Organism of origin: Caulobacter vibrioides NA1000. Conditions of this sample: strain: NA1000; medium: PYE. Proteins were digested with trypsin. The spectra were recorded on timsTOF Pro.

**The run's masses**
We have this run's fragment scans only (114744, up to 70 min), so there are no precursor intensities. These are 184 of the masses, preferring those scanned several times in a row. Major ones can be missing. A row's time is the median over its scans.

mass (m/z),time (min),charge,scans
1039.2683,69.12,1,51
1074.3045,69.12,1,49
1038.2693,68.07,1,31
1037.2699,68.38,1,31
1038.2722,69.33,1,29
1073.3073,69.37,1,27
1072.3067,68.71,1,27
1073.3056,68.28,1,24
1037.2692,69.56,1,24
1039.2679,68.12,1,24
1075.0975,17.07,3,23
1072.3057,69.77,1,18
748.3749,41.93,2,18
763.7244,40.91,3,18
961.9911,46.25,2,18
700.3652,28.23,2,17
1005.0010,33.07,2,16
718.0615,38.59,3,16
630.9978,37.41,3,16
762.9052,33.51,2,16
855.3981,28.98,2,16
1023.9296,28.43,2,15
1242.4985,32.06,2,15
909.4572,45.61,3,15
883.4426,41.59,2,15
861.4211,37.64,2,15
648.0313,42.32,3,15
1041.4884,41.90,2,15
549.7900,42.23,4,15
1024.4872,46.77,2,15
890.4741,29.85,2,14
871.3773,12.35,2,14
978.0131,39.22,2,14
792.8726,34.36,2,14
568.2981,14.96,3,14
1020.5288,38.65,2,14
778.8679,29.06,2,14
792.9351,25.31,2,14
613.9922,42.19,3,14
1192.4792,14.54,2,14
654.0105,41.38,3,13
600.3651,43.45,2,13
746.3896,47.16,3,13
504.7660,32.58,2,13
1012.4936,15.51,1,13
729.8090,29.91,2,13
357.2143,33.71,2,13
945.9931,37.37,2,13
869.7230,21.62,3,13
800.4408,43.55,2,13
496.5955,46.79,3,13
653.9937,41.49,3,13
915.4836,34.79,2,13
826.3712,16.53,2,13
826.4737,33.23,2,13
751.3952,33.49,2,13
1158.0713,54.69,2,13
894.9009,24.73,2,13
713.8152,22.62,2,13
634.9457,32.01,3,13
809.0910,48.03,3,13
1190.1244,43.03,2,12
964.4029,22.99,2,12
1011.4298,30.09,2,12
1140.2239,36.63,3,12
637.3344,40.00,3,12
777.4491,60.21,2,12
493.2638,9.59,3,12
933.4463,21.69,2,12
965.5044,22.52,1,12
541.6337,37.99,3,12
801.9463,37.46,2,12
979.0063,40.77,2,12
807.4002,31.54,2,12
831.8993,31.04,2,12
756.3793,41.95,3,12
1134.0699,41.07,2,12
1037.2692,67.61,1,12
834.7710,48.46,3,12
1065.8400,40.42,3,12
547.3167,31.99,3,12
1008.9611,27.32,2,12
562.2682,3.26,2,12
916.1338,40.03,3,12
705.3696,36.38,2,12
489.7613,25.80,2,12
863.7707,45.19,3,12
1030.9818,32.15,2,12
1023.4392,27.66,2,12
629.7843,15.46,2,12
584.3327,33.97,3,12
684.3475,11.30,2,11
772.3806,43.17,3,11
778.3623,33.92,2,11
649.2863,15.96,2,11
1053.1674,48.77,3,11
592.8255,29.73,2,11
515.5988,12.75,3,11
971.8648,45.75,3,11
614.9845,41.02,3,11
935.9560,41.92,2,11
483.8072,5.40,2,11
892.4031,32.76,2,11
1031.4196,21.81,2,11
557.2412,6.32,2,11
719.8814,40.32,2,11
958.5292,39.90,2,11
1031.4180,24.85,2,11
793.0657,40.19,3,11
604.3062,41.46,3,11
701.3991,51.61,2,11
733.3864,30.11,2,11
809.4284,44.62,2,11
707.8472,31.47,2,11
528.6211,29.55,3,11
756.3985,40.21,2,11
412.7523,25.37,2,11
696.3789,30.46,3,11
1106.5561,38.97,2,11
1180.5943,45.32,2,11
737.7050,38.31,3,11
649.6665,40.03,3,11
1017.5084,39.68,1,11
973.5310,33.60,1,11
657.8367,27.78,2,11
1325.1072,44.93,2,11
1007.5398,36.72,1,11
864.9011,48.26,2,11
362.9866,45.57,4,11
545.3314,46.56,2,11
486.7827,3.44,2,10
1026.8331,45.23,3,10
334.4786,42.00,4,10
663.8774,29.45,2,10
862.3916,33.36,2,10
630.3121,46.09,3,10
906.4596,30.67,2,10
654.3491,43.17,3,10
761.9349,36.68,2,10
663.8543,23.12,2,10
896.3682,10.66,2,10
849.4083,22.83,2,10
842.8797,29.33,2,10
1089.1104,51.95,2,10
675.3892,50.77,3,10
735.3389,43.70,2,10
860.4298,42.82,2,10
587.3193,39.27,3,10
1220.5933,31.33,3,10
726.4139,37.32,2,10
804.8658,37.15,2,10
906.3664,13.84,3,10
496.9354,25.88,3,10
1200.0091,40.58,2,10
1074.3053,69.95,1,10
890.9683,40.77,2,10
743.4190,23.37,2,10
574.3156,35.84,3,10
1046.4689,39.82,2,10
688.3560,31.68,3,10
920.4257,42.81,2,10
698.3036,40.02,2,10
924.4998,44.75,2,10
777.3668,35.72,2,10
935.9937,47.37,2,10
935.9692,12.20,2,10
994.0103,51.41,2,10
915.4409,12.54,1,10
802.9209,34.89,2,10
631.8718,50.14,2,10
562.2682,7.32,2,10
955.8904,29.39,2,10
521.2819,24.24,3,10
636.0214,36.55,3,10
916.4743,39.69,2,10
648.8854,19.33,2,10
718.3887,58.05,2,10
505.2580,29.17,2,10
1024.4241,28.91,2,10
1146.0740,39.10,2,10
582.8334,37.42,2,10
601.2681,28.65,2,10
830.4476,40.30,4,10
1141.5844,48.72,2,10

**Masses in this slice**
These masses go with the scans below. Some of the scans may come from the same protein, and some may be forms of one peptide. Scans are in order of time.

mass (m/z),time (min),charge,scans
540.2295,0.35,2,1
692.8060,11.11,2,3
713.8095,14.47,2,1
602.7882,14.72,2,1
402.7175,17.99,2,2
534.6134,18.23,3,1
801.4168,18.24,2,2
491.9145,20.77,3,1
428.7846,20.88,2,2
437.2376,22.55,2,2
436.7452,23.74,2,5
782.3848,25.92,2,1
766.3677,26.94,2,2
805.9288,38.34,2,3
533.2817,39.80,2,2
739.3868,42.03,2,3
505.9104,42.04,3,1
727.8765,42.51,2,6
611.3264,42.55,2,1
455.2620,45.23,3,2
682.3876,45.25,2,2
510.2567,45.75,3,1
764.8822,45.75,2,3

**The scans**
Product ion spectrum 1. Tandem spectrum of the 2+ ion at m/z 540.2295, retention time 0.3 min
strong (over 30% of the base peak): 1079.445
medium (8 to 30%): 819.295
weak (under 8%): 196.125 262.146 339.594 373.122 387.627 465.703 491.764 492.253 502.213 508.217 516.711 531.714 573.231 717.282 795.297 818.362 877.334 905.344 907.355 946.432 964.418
Peak assignments: [(964.418, "y8"), (717.282, "b6"), (905.344, "b8 +GM"), (818.362, "y7-NH3"), (946.432, "y8-H2O"), (531.714, "p-NH3^2")]
Top candidate: DESNRDGMR
Assignment confidence: good
Another precursor seems to contribute: ERGDDMDSR, 2+, precursor 540.72. Ions: y4 508.217, b5 573.231, y7 795.297, b7 819.295

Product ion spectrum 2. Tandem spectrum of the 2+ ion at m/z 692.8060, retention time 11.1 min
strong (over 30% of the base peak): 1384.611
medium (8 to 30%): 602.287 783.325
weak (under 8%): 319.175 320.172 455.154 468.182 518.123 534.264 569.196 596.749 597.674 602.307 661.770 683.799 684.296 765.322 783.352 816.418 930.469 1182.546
Peak assignments: [(319.175, "y3 +GSR"), (602.287, "y6 +PAD"), (816.418, "y8 +TI"), (930.469, "y9 +N"), (534.264, "y10^2 +H"), (1182.546, "y11 +D"), (455.154, "b4"), (569.196, "b5 +N"), (783.325, "b7 +TI"), (765.322, "b7-H2O"), (596.749, "b12-H2O^2"), (683.799, "p-H2O^2"), (684.296, "p-NH3^2"), (1384.611, "p"), (468.182, "internal-DHNT")]
Top candidate: SDDHNTIPADGSR
Assignment confidence: firm

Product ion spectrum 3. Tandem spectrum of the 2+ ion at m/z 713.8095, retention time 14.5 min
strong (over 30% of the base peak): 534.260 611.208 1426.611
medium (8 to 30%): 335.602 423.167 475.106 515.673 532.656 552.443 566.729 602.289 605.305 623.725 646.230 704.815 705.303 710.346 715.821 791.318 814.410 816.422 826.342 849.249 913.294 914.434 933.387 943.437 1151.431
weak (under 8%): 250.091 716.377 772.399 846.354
Against scan 2, the neutral mass is about 42.01 Da heavier. Recurring here: that scan's y6, y8 and y10^2. Shifted by that mass: scan 2's b5 to 611.208.
Peak assignments: [(602.289, "y6"), (816.422, "y8 +TI"), (534.260, "y10^2 +HN"), (611.208, "b5"), (704.815, "p-H2O^2"), (705.303, "p-NH3^2"), (1426.611, "p")]
Top candidate: (ac)-SDDHNTIPADGSR
Assignment confidence: good

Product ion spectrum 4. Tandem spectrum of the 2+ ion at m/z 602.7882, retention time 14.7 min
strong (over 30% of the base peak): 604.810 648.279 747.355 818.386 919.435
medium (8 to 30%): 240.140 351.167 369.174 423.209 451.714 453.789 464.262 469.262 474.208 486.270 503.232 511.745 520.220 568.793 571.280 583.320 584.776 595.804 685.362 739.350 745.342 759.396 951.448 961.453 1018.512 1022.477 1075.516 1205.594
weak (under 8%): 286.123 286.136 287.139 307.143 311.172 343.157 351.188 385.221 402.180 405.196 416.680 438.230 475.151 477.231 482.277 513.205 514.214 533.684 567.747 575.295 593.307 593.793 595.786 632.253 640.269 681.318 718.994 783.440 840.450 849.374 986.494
Peak assignments: [(405.196, "y3 +EEK"), (520.220, "y4 +D"), (648.279, "y5 +Q"), (747.355, "y6 +V"), (818.386, "y7 +A"), (919.435, "y8 +T"), (1018.512, "y9 +V"), (1075.516, "y10 +G"), (286.136, "b3 +EGV"), (685.362, "b7"), (451.714, "y8-NH3^2"), (369.174, "b4-H2O"), (593.793, "p-H2O^2"), (343.157, "internal-VQD")]
Top candidate: EGVTAVQDEEK
Assignment confidence: firm

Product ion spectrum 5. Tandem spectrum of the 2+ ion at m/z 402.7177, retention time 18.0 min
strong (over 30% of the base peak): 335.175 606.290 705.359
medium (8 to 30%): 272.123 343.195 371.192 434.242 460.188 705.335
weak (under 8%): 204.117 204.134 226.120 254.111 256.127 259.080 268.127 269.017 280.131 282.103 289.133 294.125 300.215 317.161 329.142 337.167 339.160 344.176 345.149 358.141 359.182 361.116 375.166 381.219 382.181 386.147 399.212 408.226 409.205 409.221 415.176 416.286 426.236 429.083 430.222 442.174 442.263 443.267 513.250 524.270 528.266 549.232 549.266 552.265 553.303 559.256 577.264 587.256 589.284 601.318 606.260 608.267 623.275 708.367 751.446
Peak assignments: [(204.134, "y2 +GK"), (335.175, "y3 +M"), (434.242, "y4 +V"), (549.266, "y5 +D"), (606.290, "y6 +G"), (705.359, "y7 +V"), (371.192, "b4"), (317.161, "y3-H2O"), (344.176, "y7-H2O^2"), (343.195, "a4"), (272.123, "internal-VGD")]
Top candidate: VVGDVMGK
Assignment confidence: firm

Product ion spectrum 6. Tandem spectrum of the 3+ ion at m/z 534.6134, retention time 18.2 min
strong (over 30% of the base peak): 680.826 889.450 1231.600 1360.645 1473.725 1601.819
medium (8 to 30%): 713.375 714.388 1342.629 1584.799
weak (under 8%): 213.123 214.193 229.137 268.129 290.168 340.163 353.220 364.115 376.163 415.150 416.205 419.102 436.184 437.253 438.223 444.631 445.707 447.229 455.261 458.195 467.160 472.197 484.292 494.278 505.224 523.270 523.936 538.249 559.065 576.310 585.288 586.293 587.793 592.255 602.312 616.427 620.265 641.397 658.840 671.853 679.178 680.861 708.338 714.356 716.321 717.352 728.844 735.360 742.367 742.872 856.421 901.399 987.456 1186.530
Peak assignments: [(620.265, "y5"), (889.450, "y7 +IR"), (587.793, "y10^2 +VAD"), (1231.600, "y11 +G"), (1360.645, "y12 +E"), (680.826, "y12^2"), (1473.725, "y13 +I"), (713.375, "b7"), (714.356, "b13^2"), (987.456, "y8-NH3"), (1342.629, "y12-H2O"), (728.844, "y13-NH3^2"), (353.220, "b3-H2O"), (214.193, "a2"), (1601.819, "p")]
Top candidate: KIEGVADIRDESNR
Assignment confidence: firm

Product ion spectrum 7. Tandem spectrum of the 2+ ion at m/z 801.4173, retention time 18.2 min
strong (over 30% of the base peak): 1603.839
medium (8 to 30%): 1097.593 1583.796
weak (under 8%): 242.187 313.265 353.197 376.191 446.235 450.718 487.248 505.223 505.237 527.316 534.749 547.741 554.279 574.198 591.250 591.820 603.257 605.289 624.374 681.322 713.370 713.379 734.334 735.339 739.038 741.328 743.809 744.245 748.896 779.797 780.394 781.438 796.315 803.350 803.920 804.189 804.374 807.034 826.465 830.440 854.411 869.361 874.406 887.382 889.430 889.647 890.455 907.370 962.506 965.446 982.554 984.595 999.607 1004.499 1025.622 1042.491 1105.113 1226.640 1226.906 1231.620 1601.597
Peak assignments: [(376.191, "y3 +SNR"), (505.237, "y4 +E"), (1231.620, "y11"), (242.187, "b2 +KI"), (527.316, "b5 +EGV"), (713.379, "b7 +AD"), (826.465, "b8 +I"), (982.554, "b9 +R"), (1097.593, "b10 +D"), (1226.640, "b11 +E")]
Top candidate: KIEGVADIRDESNR
Assignment confidence: good

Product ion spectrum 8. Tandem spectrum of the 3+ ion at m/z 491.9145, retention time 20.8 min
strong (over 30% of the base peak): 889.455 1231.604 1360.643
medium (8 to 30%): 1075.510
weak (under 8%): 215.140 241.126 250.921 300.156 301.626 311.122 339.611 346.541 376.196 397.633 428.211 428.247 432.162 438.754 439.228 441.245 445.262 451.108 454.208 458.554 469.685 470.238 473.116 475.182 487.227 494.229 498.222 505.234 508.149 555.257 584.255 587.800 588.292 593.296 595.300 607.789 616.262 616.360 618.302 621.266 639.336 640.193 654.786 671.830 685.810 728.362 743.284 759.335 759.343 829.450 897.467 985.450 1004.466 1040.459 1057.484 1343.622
Compared with scan 6, the neutral mass is about 128.10 Da lighter. Shared peaks include scan 6's y7, y10^2, y11 and y12.
Peak assignments: [(376.196, "y3 +SNR"), (505.234, "y4 +E"), (889.455, "y7 +IRD"), (1004.466, "y8 +D"), (1075.510, "y9 +A"), (587.800, "y10^2 +V"), (1231.604, "y11 +G"), (1360.643, "y12 +E"), (300.156, "b3 +IEG"), (593.296, "b11^2"), (487.227, "y4-H2O"), (301.626, "y5-H2O^2"), (759.335, "y6-NH3"), (494.229, "y8-NH3^2"), (1057.484, "y9-H2O"), (607.789, "y11-NH3^2"), (1343.622, "y12-NH3"), (671.830, "y12-H2O^2"), (215.140, "a2")]
Top candidate: IEGVADIRDESNR
Assignment confidence: firm

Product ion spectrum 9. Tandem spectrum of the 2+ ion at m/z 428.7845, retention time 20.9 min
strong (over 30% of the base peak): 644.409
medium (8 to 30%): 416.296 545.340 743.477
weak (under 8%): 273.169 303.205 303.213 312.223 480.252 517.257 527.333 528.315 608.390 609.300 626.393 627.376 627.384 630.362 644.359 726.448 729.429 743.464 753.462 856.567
Peak assignments: [(303.213, "y2 +KR"), (416.296, "y3 +L"), (545.340, "y4 +E"), (273.169, "y4^2"), (644.409, "y5 +V"), (743.477, "y6 +V"), (312.223, "b3 +IVV"), (527.333, "y4-H2O"), (528.315, "y4-NH3"), (626.393, "y5-H2O"), (627.384, "y5-NH3"), (726.448, "y6-NH3")]
Top candidate: IVVELKR
Assignment confidence: firm

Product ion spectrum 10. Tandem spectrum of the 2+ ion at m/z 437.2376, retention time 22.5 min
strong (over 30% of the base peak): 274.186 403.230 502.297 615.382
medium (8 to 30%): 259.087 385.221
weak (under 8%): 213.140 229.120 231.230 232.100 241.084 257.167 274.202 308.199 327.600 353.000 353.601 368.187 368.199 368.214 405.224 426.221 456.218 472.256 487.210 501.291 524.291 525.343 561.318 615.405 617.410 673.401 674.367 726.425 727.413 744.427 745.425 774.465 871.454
Peak assignments: [(274.186, "y2 +VR"), (403.230, "y3 +E"), (502.297, "y4 +V"), (615.382, "y5 +L"), (308.199, "y5^2"), (744.427, "y6 +E"), (385.221, "y3-H2O"), (241.084, "b2-H2O"), (229.120, "internal-VE")]
Top candidate: EELVEVR
Assignment confidence: firm

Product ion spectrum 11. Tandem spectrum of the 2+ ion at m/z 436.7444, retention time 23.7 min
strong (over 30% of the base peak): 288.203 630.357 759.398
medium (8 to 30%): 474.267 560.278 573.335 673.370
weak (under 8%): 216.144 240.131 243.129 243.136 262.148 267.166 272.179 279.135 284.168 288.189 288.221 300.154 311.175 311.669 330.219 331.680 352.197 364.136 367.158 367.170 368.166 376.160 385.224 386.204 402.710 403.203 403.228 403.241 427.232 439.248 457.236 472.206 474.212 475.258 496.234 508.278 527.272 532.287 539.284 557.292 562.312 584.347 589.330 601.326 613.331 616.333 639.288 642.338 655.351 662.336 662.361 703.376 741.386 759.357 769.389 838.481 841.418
Relative to scan 8, this peptide measures about 601.25 Da lighter. Shared peaks include scan 8's b3. Moved by the same mass: that scan's y7 to 288.203 (y2 here), y8 to 403.228 (y3 here), y9 to 474.267 (y4 here), y11 to 630.357 (y6 here), y12 to 759.398 (y7 here).
Peak assignments: [(288.203, "y2 +IR"), (403.228, "y3 +D"), (474.267, "y4 +A"), (573.335, "y5 +V"), (630.357, "y6 +G"), (759.398, "y7 +E"), (243.136, "b2 +IE"), (300.154, "b3 +G"), (386.204, "y3-NH3"), (457.236, "y4-NH3"), (613.331, "y6-NH3"), (741.386, "y7-H2O")]
Top candidate: IEGVADIR
Assignment confidence: firm

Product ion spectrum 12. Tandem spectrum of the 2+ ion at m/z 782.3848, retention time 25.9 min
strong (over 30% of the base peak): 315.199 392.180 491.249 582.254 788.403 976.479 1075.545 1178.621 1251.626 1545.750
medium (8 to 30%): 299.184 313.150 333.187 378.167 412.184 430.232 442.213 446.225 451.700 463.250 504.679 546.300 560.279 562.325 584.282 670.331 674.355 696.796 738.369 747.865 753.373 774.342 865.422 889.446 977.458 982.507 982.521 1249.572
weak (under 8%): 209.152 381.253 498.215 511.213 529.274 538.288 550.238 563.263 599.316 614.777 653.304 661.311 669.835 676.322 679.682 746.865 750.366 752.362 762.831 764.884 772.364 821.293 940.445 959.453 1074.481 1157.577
Peak assignments: [(315.199, "y3 +PAK"), (430.232, "y4 +D"), (982.521, "y9"), (1251.626, "y12 +PGD"), (669.835, "y13^2 +S"), (746.865, "y15^2 +PG"), (313.150, "b4"), (582.254, "b7 +PGD"), (1249.572, "b13"), (661.311, "y13-NH3^2"), (738.369, "y15-NH3^2"), (511.213, "internal-PGSPGD"), (670.331, "y13^2 M+1")]
Top candidate: APGSPGDPDVQIDPAK
Assignment confidence: good

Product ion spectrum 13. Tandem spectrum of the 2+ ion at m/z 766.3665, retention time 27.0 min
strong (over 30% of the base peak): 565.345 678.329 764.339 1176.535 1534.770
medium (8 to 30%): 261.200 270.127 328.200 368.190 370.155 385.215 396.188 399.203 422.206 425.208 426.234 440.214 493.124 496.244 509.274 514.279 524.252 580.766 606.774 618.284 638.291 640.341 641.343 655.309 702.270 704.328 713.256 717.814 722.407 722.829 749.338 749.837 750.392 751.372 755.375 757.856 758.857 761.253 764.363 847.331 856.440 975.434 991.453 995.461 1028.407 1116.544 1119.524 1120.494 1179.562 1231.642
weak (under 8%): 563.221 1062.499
Peak assignments: [(764.339, "y6"), (991.453, "y8 +NL"), (496.244, "y8^2"), (1062.499, "y9 +A"), (1119.524, "y10 +G"), (1176.535, "y11 +G"), (655.309, "b8"), (385.215, "y3-H2O"), (396.188, "b5-NH3"), (524.252, "b7-NH3"), (638.291, "b8-NH3"), (750.392, "b9-H2O"), (751.372, "b9-NH3"), (757.856, "p-NH3^2")]
Top candidate: GANLGGANLSNC(cam)DLR
Assignment confidence: good

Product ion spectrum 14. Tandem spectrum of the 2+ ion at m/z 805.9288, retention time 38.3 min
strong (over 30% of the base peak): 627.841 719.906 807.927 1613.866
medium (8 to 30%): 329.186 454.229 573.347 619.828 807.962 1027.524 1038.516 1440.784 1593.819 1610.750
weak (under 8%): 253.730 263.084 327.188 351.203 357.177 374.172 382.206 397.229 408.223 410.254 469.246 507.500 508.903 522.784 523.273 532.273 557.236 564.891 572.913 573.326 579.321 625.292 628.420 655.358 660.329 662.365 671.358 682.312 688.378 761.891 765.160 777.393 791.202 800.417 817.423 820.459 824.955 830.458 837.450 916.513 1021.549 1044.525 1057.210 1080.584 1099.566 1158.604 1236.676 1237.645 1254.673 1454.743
Peak assignments: [(573.347, "y4"), (688.378, "y5 +D"), (817.423, "y6 +E"), (1044.525, "y8 +NI"), (522.784, "y8^2"), (579.321, "y9^2 +I"), (1254.673, "y10 +P"), (627.841, "y10^2"), (719.906, "y12^2 +IA"), (357.177, "b4"), (454.229, "b5 +P"), (1038.516, "b10"), (671.358, "y5-NH3"), (1027.524, "y8-NH3"), (1236.676, "y10-H2O"), (1237.645, "y10-NH3")]
Top candidate: GDIAPINIEDELRR
Assignment confidence: firm

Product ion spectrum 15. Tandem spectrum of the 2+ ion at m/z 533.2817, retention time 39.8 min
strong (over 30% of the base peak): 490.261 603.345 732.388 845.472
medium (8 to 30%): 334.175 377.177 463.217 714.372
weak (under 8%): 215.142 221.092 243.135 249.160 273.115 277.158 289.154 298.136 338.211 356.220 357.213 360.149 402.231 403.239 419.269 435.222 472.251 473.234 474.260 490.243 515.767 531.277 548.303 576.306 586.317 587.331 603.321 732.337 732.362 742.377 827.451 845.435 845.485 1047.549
Peak assignments: [(377.177, "y3 +SDR"), (490.261, "y4 +L"), (603.345, "y5 +L"), (732.388, "y6 +E"), (845.472, "y7 +L"), (221.092, "b2 +GY"), (334.175, "b3 +L"), (463.217, "b4 +E"), (576.306, "b5 +L"), (360.149, "y3-NH3"), (472.251, "y4-H2O"), (473.234, "y4-NH3"), (586.317, "y5-NH3"), (714.372, "y6-H2O"), (435.222, "a4"), (548.303, "a5"), (243.135, "internal-LE"), (356.220, "internal-LEL")]
Top candidate: GYLELLSDR
Assignment confidence: firm

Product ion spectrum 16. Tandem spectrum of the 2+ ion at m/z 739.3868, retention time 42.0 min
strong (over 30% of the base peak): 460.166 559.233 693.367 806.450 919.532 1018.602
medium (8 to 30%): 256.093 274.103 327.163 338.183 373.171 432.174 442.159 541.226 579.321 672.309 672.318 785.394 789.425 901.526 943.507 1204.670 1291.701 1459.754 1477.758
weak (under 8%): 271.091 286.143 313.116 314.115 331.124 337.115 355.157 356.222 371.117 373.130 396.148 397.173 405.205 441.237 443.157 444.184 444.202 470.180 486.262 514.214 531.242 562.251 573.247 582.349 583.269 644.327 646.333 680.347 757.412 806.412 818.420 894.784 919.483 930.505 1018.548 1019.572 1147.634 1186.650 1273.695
Peak assignments: [(338.183, "y2 +YR"), (579.321, "y4 +QL"), (693.367, "y5 +N"), (806.450, "y6 +L"), (919.532, "y7 +I"), (1018.602, "y8 +V"), (1147.634, "y9 +E"), (1204.670, "y10 +G"), (1291.701, "y11 +S"), (274.103, "b3 +DAS"), (331.124, "b4 +G"), (460.166, "b5 +E"), (559.233, "b6 +V"), (672.318, "b7 +I"), (785.394, "b8 +L"), (789.425, "y6-NH3"), (1186.650, "y10-H2O"), (1273.695, "y11-H2O"), (256.093, "b3-H2O"), (313.116, "b4-H2O"), (442.159, "b5-H2O"), (541.226, "b6-H2O"), (432.174, "a5"), (531.242, "a6"), (644.327, "a7"), (757.412, "a8"), (1477.758, "p"), (373.171, "internal-SGEV")]
Top candidate: DASGEVILNQLYR
Assignment confidence: firm

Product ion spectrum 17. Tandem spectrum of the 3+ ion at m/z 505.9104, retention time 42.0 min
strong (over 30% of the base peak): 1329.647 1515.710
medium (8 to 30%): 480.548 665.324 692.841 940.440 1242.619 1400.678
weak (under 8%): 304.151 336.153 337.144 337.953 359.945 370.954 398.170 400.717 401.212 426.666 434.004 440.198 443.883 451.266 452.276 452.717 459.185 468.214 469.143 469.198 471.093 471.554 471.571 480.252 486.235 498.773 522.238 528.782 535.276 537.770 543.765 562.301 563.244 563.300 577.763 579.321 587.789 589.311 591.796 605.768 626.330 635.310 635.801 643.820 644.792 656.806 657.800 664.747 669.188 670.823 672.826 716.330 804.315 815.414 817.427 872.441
Peak assignments: -
Top candidate: no confident match

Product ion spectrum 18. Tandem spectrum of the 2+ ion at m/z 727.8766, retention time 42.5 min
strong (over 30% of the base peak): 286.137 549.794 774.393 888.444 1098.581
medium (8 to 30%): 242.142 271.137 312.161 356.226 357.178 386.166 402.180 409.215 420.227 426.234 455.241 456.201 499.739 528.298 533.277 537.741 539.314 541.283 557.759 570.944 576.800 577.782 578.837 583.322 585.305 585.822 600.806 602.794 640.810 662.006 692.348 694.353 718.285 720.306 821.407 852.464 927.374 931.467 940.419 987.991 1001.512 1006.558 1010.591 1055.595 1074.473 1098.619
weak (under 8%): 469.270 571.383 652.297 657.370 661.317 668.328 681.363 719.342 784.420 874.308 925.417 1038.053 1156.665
Relative to scan 14, the neutral mass is about 156.10 Da lighter. The peaks in common include scan 14's b4. Shifted by that mass, divided by the ion's charge: that scan's y6 to 661.317 (y5 here), y10 to 1098.581 (y9 here), y10^2 to 549.794 (y9^2 here).
Peak assignments: [(661.317, "y5"), (774.393, "y6 +I"), (888.444, "y7 +N"), (1001.512, "y8 +I"), (1098.581, "y9 +P"), (549.794, "y9^2"), (585.305, "y10^2 +A"), (286.137, "b3 +GDI"), (357.178, "b4 +A"), (681.363, "b7 +PIN"), (541.283, "y9-NH3^2"), (576.800, "y10-NH3^2")]
Top candidate: GDIAPINIEDELR
Assignment confidence: firm

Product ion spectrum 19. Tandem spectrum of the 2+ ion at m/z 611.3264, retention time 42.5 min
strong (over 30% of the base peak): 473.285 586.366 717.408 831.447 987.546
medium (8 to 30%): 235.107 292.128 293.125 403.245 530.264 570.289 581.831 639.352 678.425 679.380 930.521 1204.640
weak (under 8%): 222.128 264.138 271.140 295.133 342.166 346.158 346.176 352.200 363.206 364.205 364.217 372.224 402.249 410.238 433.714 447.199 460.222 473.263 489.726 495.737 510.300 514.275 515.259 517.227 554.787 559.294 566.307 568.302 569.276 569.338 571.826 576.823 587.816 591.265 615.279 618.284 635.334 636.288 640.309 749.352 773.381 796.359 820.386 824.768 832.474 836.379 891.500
Peak assignments: [(402.249, "y3 +LNR"), (473.285, "y4 +A"), (586.366, "y5 +L"), (717.408, "y6 +M"), (831.447, "y7 +N"), (930.521, "y8 +V"), (987.546, "y9 +G"), (235.107, "b2 +SF"), (292.128, "b3 +G"), (636.288, "b6 +VNM"), (749.352, "b7 +L"), (820.386, "b8 +A"), (569.338, "y5-NH3"), (559.294, "y10-NH3^2"), (264.138, "a3"), (271.140, "internal-GVN")]
Top candidate: SFGVNMLALNR
Assignment confidence: firm

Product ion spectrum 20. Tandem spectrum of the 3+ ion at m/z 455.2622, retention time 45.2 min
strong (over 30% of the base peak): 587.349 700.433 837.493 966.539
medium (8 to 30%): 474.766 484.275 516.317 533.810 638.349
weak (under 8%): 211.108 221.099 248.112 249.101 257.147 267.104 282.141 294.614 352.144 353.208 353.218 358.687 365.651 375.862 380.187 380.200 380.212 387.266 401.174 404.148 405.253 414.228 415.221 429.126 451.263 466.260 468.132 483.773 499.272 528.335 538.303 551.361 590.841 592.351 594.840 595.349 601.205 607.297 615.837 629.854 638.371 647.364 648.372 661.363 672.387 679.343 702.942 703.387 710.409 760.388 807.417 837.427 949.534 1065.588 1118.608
Peak assignments: [(387.266, "y3 +LVR"), (516.317, "y4 +E"), (587.349, "y5 +A"), (700.433, "y6 +I"), (837.493, "y7 +H"), (966.539, "y8 +E"), (483.773, "y8^2"), (1065.588, "y9 +V"), (474.766, "y8-H2O^2"), (638.349, "y11-NH3^2"), (282.141, "b3-NH3"), (760.388, "b7-NH3"), (380.212, "b7-H2O^2")]
Top candidate: ANLVEHIAELVR
Assignment confidence: firm

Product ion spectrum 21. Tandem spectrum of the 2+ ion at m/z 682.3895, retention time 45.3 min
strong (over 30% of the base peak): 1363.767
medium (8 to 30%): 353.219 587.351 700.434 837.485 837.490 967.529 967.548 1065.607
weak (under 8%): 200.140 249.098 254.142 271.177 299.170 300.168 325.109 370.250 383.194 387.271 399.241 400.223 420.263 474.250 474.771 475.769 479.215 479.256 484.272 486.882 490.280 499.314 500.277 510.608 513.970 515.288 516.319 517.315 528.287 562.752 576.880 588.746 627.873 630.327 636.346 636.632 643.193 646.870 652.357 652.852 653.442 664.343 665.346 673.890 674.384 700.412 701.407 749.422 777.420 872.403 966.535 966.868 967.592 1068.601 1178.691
Same neutral mass as scan 20, in a different charge state and at about the same time. The peaks in common include scan 20's y3, y4, y5, y6, y7, y8 and y9.
Peak assignments: [(387.271, "y3 +LVR"), (516.319, "y4 +E"), (587.351, "y5 +A"), (700.434, "y6 +I"), (837.490, "y7 +H"), (966.535, "y8 +E"), (1065.607, "y9 +V"), (1178.691, "y10 +L"), (646.870, "y11^2 +N"), (299.170, "b3 +ANL"), (664.343, "b6 +VEH"), (777.420, "b7 +I"), (370.250, "y3-NH3"), (474.771, "y8-H2O^2"), (271.177, "a3"), (636.346, "a6"), (1363.767, "p")]
Top candidate: ANLVEHIAELVR
Assignment confidence: firm

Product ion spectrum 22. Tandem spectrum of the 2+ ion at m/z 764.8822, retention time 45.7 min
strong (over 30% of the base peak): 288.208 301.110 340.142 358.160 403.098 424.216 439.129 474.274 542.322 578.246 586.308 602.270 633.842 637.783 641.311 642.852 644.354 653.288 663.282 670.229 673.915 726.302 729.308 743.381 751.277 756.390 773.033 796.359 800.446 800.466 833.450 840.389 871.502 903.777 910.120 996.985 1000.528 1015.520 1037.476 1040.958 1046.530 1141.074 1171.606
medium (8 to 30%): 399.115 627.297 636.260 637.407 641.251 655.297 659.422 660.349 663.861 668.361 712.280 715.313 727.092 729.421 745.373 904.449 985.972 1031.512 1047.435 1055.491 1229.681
Peak assignments: [(288.208, "y2 +IR"), (474.274, "y4 +DA"), (729.421, "y7 +ALA"), (800.466, "y8 +A"), (871.502, "y9 +A"), (1000.528, "y10 +E"), (1171.606, "y12 +GN"), (586.308, "y12^2"), (642.852, "y13^2 +I"), (358.160, "b3 +DEI"), (729.308, "b7"), (1055.491, "b11"), (633.842, "y13-H2O^2"), (641.251, "b6-NH3"), (712.280, "b7-NH3"), (1037.476, "b11-H2O")]
Top candidate: DEIGNEAAALADAIR
Assignment confidence: firm

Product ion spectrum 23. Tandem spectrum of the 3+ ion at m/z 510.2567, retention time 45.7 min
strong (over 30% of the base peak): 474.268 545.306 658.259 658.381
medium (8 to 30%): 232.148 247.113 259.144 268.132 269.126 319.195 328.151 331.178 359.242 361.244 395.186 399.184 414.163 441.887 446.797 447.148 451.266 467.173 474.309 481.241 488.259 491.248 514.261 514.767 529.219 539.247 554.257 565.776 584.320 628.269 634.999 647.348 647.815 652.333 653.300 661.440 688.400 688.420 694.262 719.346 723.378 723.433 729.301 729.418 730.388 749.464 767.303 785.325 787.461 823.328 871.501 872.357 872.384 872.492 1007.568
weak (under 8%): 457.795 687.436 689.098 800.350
Same neutral mass as scan 22, in a different charge state and at about the same time. The peaks in common include that scan's b7, y4, y7 and y9.
Peak assignments: [(359.242, "y3 +AIR"), (474.268, "y4 +D"), (545.306, "y5 +A"), (658.381, "y6 +L"), (729.418, "y7 +A"), (871.501, "y9 +AA"), (529.219, "b5"), (658.259, "b6 +E"), (729.301, "b7 +A"), (800.350, "b8 +A")]
Top candidate: DEIGNEAAALADAIR
Assignment confidence: firm

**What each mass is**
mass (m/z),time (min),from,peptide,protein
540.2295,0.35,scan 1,DESNRDGMR,gyrA
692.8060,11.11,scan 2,SDDHNTIPADGSR,gyrA
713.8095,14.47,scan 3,(ac)-SDDHNTIPADGSR,gyrA
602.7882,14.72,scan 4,EGVTAVQDEEK,Pentapeptide repeat protein (A0A0H3C6L8)
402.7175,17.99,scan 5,VVGDVMGK,gyrA
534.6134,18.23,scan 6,KIEGVADIRDESNR,gyrA
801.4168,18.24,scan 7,KIEGVADIRDESNR,gyrA
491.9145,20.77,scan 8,IEGVADIRDESNR,gyrA
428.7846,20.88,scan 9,IVVELKR,gyrA
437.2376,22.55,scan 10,EELVEVR,gyrA
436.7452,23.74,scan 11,IEGVADIR,gyrA
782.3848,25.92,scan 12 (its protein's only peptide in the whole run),APGSPGDPDVQIDPAK,Probable membrane transporter protein (A0A0H3CBV7) (rests on one peptide)
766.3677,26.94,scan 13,GANLGGANLSNC(cam)DLR,Pentapeptide repeat protein (A0A0H3C6L8)
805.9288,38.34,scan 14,GDIAPINIEDELRR,gyrA
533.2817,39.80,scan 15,GYLELLSDR,gyrA
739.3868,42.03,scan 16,DASGEVILNQLYR,gyrA
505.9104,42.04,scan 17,not assigned,-
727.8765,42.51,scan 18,GDIAPINIEDELR,gyrA
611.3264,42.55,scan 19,SFGVNMLALNR,gyrA
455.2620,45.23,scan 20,ANLVEHIAELVR,gyrA
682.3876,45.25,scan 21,ANLVEHIAELVR,gyrA
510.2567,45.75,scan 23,DEIGNEAAALADAIR,gyrA
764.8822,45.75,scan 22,DEIGNEAAALADAIR,gyrA

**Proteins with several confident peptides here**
- Scans 1, 2, 3, 5, 6, 7, 8, 9, 10, 11, 14, 15, 16, 18, 19, 20, 21, 22 and 23: 15 peptides of DNA gyrase subunit A (gyrA, A0A0H3C8L4). These scans cover residues 2-28, 78-85, 279-290, 293-330, 337-347, 472-495 and 504-510 of its 919 residues.
- Scans 4 and 13: 2 peptides of Pentapeptide repeat protein (CCNA_00355, A0A0H3C6L8). These scans cover residues 109-134 of its 414 residues.